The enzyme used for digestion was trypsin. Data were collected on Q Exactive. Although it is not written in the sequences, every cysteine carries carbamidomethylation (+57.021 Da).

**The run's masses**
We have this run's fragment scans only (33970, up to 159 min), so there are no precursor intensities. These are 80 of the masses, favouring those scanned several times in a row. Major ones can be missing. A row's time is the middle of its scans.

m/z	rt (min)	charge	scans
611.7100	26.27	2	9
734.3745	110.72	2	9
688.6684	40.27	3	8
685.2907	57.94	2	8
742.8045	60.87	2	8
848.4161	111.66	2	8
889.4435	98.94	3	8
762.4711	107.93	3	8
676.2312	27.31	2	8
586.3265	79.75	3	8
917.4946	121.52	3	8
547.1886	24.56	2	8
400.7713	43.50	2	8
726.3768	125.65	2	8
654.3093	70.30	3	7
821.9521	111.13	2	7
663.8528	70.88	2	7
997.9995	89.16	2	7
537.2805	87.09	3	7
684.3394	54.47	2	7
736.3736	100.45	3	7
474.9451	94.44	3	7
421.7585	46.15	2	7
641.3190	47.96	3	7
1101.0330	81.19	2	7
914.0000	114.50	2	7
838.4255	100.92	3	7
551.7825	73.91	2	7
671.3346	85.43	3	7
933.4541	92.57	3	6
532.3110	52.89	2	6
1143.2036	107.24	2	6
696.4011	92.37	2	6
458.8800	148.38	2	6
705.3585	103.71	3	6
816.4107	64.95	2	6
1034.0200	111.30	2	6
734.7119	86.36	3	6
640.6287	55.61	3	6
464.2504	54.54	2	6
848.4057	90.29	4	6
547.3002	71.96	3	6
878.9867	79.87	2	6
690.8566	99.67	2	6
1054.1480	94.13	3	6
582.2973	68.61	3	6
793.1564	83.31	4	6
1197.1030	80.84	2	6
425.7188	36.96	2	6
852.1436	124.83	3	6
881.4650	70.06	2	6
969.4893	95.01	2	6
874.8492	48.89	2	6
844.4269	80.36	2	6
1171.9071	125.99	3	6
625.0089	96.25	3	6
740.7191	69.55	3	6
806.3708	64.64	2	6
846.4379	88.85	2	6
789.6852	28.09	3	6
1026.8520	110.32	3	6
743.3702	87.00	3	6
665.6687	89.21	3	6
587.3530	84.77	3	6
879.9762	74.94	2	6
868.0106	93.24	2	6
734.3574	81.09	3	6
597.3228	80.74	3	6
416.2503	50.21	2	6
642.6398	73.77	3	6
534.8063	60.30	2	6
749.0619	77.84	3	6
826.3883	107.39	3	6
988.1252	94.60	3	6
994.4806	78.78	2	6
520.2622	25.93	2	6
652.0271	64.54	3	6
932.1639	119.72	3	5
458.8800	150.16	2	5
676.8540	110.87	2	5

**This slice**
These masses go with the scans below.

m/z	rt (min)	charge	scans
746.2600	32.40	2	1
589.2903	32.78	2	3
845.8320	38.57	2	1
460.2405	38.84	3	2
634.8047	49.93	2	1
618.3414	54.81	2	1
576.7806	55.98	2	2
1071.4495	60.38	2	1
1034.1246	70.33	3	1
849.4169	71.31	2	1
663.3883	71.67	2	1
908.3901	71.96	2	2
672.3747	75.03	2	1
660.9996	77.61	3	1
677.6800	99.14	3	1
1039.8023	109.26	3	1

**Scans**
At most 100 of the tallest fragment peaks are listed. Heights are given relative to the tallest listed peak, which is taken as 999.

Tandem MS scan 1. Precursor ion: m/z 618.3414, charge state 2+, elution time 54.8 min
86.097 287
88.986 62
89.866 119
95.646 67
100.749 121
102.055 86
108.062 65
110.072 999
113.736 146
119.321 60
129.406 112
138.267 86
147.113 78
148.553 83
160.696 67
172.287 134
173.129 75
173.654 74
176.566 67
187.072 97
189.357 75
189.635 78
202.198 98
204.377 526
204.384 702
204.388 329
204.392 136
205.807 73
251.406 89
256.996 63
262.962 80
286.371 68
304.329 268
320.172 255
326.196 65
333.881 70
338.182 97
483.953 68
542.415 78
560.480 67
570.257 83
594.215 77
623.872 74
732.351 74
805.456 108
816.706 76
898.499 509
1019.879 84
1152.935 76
Peak labels: nothing assigned
Leading candidate: none found

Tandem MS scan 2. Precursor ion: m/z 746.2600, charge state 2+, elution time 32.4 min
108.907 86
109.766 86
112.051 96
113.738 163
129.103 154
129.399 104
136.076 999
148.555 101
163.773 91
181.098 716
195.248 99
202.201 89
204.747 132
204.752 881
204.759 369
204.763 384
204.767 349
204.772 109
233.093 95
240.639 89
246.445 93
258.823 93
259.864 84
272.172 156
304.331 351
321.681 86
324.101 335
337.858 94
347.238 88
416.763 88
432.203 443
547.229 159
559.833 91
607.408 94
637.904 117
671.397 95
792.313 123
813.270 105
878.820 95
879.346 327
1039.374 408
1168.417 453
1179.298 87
Peak labels: 272.172: y(2) +PR; 432.203: y(3) +C; 547.229: y(4) +D; 792.313: y(6) +NM; 879.346: y(7) +S; 1039.374: y(8) +C; 1168.417: y(9) +E; 324.101: b(2) +YC; 136.076: imm. Y
Leading candidate: YCECSNMDCPR, 99%

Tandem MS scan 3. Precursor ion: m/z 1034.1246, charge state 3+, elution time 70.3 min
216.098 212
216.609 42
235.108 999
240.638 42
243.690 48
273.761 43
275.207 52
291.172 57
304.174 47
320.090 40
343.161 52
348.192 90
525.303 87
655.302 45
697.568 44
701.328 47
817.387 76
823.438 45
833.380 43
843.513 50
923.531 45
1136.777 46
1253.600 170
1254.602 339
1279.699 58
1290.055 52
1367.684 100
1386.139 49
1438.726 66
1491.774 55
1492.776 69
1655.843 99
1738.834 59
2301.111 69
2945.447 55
Peak labels: 275.207: y(2) +KK; 525.303: y(4) +SY; 923.531: y(7) +RLE; 1279.699: y(10) +LNE; 1491.774: y(12) +PD; 1290.055: y(21)²⁺; 235.108: b(2) +SF; 348.192: b(3) +I; 343.161: int DLN; 1492.776: y(12) iso1
Leading candidate: SFISSGDYDDEDDYPDLNERLESYKK, 90%

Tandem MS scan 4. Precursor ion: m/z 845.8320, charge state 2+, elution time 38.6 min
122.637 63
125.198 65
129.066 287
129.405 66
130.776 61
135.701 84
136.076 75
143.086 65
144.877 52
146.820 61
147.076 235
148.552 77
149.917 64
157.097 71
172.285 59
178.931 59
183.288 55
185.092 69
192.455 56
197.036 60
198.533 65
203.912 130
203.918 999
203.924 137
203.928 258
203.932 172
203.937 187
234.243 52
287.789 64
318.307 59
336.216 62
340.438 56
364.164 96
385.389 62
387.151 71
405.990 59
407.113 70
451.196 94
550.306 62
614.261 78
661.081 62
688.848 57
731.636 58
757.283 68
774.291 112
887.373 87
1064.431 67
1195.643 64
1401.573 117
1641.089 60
Peak labels: 364.164: y(3) +CGK; 451.196: y(4) +S; 614.261: y(5) +Y; 774.291: y(6) +C; 887.373: y(7) +I; 1401.573: y(12); 136.076: imm. Y
Leading candidate: ECPSSDQICYSCGK, 90%

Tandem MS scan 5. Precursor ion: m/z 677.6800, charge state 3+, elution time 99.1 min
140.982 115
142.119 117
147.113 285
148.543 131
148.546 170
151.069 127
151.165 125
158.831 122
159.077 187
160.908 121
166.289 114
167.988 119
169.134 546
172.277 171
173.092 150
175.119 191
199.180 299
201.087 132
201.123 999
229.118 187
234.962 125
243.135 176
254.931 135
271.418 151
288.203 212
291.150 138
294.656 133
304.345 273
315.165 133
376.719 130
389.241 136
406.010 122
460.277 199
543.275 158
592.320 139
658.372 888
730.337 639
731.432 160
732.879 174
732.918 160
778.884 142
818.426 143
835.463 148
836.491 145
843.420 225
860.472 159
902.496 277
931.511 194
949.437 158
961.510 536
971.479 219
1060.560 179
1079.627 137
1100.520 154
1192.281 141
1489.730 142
Peak labels: 147.113: y(1) +K; 389.241: y(3) +EL; 460.277: y(4) +A; 731.432: y(7) +ASL; 860.472: y(8) +E; 931.511: y(9) +A; 1060.560: y(10) +E; 730.337: b(6); 843.420: b(7) +L; 971.479: b(8) +Q; 1100.520: b(9) +E
Leading candidate: DRLSEELQEAEASLAELK, 99%

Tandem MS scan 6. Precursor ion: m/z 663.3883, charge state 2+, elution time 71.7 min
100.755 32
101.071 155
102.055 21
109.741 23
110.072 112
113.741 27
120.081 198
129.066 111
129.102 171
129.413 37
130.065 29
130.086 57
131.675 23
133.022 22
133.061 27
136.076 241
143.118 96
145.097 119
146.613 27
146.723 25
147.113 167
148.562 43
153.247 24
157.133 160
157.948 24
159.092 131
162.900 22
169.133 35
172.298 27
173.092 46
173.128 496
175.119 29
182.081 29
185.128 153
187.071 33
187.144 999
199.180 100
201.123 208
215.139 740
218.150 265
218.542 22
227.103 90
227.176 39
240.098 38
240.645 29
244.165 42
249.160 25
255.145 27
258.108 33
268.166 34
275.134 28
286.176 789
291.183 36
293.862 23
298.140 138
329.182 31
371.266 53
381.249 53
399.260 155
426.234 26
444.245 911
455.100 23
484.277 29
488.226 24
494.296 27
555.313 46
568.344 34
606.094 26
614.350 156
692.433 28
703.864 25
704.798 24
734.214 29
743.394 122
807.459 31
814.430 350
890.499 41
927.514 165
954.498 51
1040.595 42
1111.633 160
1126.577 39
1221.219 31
Peak labels: 147.113: y(1) +K; 218.150: y(2) +A; 444.245: y(4) +PE; 614.350: y(6) +GI; 743.394: y(7) +E; 814.430: y(8) +A; 927.514: y(9) +I; 1040.595: y(10) +I; 1111.633: y(11) +A; 215.139: b(2) +TI; 286.176: b(3) +A; 399.260: b(4) +I; 129.102: y(1)-H2O; 130.086: y(1)-NH3; 201.123: y(2)-NH3; 329.182: y(3)-H2O; 426.234: y(4)-H2O; 268.166: b(3)-H2O; 381.249: b(4)-H2O; 187.144: a(2); 371.266: a(4); 157.133: int IA-CO; 185.128: int IA; 187.071: int EG; 199.180: int II-CO; 227.103: int PE; 227.176: int II; 240.098: int AEG-H2O; 258.108: int AEG; 298.140: int PEA; 102.055: imm. E
Leading candidate: TIAIIAEGIPEAK, 99%

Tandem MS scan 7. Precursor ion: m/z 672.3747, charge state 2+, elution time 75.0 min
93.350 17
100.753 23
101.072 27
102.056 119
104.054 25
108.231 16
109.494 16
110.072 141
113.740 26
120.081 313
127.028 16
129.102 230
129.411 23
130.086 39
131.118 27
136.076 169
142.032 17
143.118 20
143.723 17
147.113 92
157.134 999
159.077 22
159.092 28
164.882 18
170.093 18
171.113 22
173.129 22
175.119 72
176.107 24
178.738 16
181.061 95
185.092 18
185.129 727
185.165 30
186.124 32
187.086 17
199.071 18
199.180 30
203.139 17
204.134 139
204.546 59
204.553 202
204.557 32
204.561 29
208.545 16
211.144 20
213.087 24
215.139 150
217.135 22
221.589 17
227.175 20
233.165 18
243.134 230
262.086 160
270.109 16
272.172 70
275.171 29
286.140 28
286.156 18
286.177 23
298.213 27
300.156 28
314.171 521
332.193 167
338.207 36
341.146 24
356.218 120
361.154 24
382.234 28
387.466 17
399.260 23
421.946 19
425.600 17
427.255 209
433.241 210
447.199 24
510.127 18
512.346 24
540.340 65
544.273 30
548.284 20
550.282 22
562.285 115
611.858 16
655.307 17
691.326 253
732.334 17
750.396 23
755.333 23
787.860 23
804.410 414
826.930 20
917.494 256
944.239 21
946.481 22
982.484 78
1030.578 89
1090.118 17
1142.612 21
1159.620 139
Peak labels: 147.113: y(1) +K; 204.134: y(2) +G; 275.171: y(3) +A; 332.193: y(4) +G; 433.241: y(5) +T; 562.285: y(6) +E; 691.326: y(7) +E; 804.410: y(8) +L; 917.494: y(9) +L; 1030.578: y(10) +L; 1159.620: y(11) +E; 185.129: b(2) +AI; 314.171: b(3) +E; 427.255: b(4) +L; 540.340: b(5) +L; 129.102: y(1)-H2O; 130.086: y(1)-NH3; 186.124: y(2)-H2O; 544.273: y(6)-H2O; 157.134: a(2); 286.177: a(3); 399.260: a(4); 512.346: a(5); 159.077: int TG; 199.180: int LL-CO; 215.139: int IE-CO; 227.175: int LL; 243.134: int IE; 338.207: int IEL-H2O; 356.218: int IEL; 102.056: imm. E
Leading candidate: AIELLLEETGAGK, 99%

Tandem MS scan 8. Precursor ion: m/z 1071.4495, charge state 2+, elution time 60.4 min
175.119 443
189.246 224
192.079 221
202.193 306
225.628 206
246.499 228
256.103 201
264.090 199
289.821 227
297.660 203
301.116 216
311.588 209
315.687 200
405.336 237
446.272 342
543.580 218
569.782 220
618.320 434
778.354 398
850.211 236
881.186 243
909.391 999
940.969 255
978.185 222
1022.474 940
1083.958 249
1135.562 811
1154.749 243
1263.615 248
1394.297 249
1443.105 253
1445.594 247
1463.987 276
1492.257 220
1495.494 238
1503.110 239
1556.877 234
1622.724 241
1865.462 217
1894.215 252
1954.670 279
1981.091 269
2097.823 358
Peak labels: 175.119: y(1) +R; 446.272: y(4) +GTI; 618.320: y(6) +GD; 778.354: y(7) +C; 909.391: y(8) +M; 1022.474: y(9) +I; 1135.562: y(10) +L; 1263.615: y(11) +Q
Leading candidate: GCESSDDQQLIMCGDGTIR, 90%

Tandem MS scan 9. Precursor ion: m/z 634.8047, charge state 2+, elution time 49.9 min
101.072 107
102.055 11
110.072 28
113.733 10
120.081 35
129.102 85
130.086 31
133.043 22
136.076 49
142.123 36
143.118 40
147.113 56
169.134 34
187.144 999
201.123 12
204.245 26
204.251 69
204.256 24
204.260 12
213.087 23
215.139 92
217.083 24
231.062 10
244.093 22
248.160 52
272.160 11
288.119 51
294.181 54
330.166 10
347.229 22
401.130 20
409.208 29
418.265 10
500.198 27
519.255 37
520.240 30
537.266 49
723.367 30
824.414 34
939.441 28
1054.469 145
Peak labels: 147.113: y(1) +K; 294.181: y(2) +F; 409.208: y(3) +D; 537.266: y(4) +Q; 723.367: y(6) +SV; 824.414: y(7) +T; 939.441: y(8) +D; 1054.469: y(9) +D; 215.139: b(2) +TI; 330.166: b(3) +D; 129.102: y(1)-H2O; 130.086: y(1)-NH3; 519.255: y(4)-H2O; 520.240: y(4)-NH3; 187.144: a(2); 217.083: int DT; 231.062: int DD; 244.093: int QD; 101.072: imm. Q; 120.081: imm. F
Leading candidate: TIDDTSVQDFK, 99%

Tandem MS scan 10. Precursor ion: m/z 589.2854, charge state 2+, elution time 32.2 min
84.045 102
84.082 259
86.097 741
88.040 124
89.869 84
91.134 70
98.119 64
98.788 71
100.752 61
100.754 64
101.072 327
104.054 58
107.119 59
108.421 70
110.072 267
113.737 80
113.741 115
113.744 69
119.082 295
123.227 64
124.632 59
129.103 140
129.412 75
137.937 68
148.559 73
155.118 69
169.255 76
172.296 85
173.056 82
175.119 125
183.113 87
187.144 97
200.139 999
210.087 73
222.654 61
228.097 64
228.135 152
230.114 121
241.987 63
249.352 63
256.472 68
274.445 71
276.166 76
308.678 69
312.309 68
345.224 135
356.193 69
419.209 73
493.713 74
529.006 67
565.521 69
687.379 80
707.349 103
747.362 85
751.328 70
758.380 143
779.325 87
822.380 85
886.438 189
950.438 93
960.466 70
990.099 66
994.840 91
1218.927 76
Peak labels: 175.119: y(1) +R; 276.166: y(2) +T; 707.349: y(6); 822.380: y(7) +D; 950.438: y(8) +Q; 228.135: b(2) +NL; 356.193: b(3) +Q; 758.380: y(7)-CH4SO; 886.438: y(8)-CH4SO; 200.139: a(2); 84.045: imm. Q-NH3; 86.097: imm. L/I; 88.040: imm. D; 101.072: imm. Q; 104.054: imm. M
Leading candidate: NLQDAM(+15.99)NVTR, 98%

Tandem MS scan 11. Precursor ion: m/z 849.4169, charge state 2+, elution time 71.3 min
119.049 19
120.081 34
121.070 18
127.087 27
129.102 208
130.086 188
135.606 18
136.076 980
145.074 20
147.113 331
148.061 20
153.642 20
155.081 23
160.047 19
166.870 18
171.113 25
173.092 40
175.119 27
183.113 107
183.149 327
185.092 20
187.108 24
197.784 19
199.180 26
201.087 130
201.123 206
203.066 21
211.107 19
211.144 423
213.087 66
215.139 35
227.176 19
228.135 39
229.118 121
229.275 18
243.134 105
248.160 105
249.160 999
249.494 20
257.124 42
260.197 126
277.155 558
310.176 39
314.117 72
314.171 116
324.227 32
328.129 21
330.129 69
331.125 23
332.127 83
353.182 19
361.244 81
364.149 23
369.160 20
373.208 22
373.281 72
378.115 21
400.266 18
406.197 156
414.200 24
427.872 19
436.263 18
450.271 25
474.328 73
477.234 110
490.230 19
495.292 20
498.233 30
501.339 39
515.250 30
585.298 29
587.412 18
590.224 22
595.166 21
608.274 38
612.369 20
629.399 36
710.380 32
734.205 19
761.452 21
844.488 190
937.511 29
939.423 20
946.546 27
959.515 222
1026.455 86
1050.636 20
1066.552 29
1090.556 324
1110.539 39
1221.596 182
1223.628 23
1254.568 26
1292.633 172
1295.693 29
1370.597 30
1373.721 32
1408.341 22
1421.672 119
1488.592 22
Peak labels: 147.113: y(1) +K; 260.197: y(2) +I; 373.281: y(3) +L; 501.339: y(4) +Q; 629.399: y(5) +Q; 844.488: y(7) +SQ; 959.515: y(8) +D; 1090.556: y(9) +M; 1221.596: y(10) +M; 1292.633: y(11) +A; 1421.672: y(12) +E; 277.155: b(2) +YL; 406.197: b(3) +E; 477.234: b(4) +A; 608.274: b(5) +M; 129.102: y(1)-H2O; 130.086: y(1)-NH3; 612.369: y(5)-NH3; 249.160: a(2); 173.092: int EA-CO; 199.180: int LI-CO; 201.087: int EA; 203.066: int DS; 215.139: int LE-CO; 227.176: int LI; 243.134: int LE; 257.124: int QQ; 314.117: int EAM-H2O; 314.171: int LEA; 331.125: int DSQ; 332.127: int EAM; 378.115: int MMD; 136.076: imm. Y
Leading candidate: YLEAMMDSQQQLIK, 99%

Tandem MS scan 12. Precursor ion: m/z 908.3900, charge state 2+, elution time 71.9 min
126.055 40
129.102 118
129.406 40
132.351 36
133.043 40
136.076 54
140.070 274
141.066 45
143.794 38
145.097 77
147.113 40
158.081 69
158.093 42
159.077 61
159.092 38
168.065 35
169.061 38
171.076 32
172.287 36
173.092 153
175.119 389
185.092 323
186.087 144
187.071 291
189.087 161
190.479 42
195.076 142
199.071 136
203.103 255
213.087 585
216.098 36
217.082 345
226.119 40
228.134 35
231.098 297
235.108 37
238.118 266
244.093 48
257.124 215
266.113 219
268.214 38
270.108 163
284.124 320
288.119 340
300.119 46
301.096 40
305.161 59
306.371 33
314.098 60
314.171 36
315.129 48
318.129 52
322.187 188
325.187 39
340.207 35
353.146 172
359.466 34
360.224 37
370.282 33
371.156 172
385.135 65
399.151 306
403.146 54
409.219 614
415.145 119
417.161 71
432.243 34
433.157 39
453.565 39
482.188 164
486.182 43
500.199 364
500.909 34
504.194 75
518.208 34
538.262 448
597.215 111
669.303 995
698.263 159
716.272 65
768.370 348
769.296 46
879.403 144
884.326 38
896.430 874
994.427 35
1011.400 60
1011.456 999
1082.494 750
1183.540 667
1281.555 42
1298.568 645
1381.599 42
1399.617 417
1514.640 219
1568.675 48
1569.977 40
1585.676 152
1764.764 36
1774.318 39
Peak labels: 175.119: y(1) +R; 322.187: y(2) +F; 409.219: y(3) +S; 538.262: y(4) +E; 669.303: y(5) +M; 768.370: y(6) +V; 896.430: y(7) +Q; 1011.456: y(8) +D; 1082.494: y(9) +A; 1183.540: y(10) +T; 1298.568: y(11) +D; 1399.617: y(12) +T; 1514.640: y(13) +D; 1585.676: y(14) +A; 231.098: b(2) +ET; 417.161: b(4) +AD; 518.208: b(5) +T; 158.093: y(1)-NH3; 305.161: y(2)-NH3; 879.403: y(7)-NH3; 994.427: y(8)-NH3; 1381.599: y(12)-H2O; 213.087: b(2)-H2O; 284.124: b(3)-H2O; 399.151: b(4)-H2O; 500.199: b(5)-H2O; 716.272: b(7)-H2O; 203.103: a(2); 145.097: int TA-CO; 159.077: int AD-CO; 173.092: int TA; 187.071: int AD; 189.087: int DT-CO; 199.071: int DT-H2O; 216.098: int DQ-CO; 217.082: int DT; 228.134: int QV; 235.108: int SF; 244.093: int DQ; 270.108: int TAD-H2O; 288.119: int TAD; 300.119: int TDT-H2O; 315.129: int ADQ; 318.129: int TDT; 403.146: int ADTD; 433.157: int DTDT
Leading candidate: ETADTDTADQVMESFR, 99%

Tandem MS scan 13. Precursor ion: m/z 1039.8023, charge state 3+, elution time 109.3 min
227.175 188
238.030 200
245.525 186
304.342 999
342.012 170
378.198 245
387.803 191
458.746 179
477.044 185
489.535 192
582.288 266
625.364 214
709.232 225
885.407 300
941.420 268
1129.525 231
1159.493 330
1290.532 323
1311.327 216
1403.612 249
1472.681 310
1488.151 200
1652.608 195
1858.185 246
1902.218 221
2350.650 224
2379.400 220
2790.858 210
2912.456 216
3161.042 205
Peak labels: 378.198: y(4); 582.288: y(6) +GF; 941.420: y(9) +TEE; 1159.493: y(11) +SM; 1290.532: y(12) +M; 1403.612: y(13) +L; 885.407: b(8); 1129.525: b(10) +MI; 1472.681: b(14)
Leading candidate: ARVDDAQEMINSAANQLMSMTEEGFGSSK, 90%

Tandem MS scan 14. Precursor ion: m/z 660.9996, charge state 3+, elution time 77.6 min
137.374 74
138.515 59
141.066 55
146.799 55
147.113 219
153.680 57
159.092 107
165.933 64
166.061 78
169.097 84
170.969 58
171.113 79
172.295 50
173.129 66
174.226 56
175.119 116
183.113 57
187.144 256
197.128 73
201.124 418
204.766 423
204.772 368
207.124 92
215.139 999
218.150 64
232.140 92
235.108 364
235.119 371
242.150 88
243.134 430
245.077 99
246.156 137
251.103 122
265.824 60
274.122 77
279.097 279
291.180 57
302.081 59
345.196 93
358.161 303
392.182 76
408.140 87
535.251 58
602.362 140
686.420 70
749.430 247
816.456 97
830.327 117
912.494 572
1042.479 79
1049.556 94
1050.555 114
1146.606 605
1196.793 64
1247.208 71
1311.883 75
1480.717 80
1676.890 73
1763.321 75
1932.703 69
Peak labels: 175.119: y(1) +R; 232.140: y(2) +G; 602.362: y(6); 749.430: y(7) +F; 912.494: y(8) +Y; 1049.556: y(9) +H; 1146.606: y(10) +P; 243.134: b(2) +LE; 358.161: b(3) +D; 535.251: b(9)²⁺; 215.139: a(2); 392.182: int DYL; 408.140: int EDY; 1050.555: y(9) iso1
Leading candidate: LEDYLSNPHYFGVTIGR, 99%

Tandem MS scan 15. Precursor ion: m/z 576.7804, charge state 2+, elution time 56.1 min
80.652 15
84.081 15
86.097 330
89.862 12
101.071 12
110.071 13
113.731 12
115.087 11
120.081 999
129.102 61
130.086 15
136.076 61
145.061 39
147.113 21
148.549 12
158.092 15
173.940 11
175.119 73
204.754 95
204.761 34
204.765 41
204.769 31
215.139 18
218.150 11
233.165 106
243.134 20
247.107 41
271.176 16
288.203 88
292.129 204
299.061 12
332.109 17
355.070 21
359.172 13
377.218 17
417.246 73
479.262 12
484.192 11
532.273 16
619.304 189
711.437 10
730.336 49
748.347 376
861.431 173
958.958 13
Peak labels: 175.119: y(1) +R; 288.203: y(2) +L; 417.246: y(3) +E; 532.273: y(4) +D; 619.304: y(5) +S; 748.347: y(6) +E; 861.431: y(7) +I; 145.061: b(2) +SG; 292.129: b(3) +F; 158.092: y(1)-NH3; 271.176: y(2)-NH3; 730.336: y(6)-H2O; 215.139: int IE-CO; 243.134: int IE; 332.109: int ESD; 86.097: imm. L/I; 120.081: imm. F
Leading candidate: SGFIESDELR, 99%

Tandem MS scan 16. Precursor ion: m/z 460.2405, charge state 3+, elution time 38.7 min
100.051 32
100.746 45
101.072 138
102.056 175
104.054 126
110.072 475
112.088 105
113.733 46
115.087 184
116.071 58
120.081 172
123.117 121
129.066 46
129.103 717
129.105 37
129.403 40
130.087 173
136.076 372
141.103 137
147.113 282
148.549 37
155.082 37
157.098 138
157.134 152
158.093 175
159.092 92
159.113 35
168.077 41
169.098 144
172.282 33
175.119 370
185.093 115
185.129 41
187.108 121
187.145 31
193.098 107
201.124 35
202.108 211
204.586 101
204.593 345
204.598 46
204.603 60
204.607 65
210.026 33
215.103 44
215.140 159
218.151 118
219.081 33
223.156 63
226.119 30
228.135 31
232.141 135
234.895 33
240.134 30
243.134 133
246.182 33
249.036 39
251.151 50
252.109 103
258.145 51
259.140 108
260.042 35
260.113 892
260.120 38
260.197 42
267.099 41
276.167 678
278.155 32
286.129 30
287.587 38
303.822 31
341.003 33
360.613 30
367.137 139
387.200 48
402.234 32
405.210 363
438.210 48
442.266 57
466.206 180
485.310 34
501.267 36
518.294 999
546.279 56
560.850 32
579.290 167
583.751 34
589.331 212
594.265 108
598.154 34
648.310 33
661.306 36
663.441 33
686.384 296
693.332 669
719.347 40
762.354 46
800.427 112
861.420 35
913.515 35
Peak labels: 175.119: y(1) +R; 276.167: y(2) +T; 405.210: y(3) +E; 518.294: y(4) +I; 589.331: y(5) +A; 686.384: y(6) +P; 800.427: y(7) +N; 913.515: y(8) +L; 215.103: b(2) +VD; 466.206: b(4) +NH; 579.290: b(5) +L; 693.332: b(6) +N; 861.420: b(8) +PA; 158.093: y(1)-NH3; 259.140: y(2)-NH3; 387.200: y(3)-H2O; 501.267: y(4)-NH3; 187.108: a(2); 438.210: a(4); 367.137: int DNH; 102.056: imm. E; 110.072: imm. H; 112.088: imm. R-NH3
Leading candidate: VDNHLNPAIETR, 99%

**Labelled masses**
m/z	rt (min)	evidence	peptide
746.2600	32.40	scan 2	YCECSNMDCPR
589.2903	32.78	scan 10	NLQDAM(+15.99)NVTR
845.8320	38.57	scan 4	ECPSSDQICYSCGK
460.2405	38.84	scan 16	VDNHLNPAIETR
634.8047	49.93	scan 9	TIDDTSVQDFK
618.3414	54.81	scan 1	no label
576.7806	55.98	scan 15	SGFIESDELR
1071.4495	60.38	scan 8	GCESSDDQQLIMCGDGTIR
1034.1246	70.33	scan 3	SFISSGDYDDEDDYPDLNERLESYKK
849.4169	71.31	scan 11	YLEAMMDSQQQLIK
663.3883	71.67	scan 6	TIAIIAEGIPEAK
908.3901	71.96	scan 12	ETADTDTADQVMESFR
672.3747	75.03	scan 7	AIELLLEETGAGK
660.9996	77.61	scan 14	LEDYLSNPHYFGVTIGR
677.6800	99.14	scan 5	DRLSEELQEAEASLAELK
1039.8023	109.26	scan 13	ARVDDAQEMINSAANQLMSMTEEGFGSSK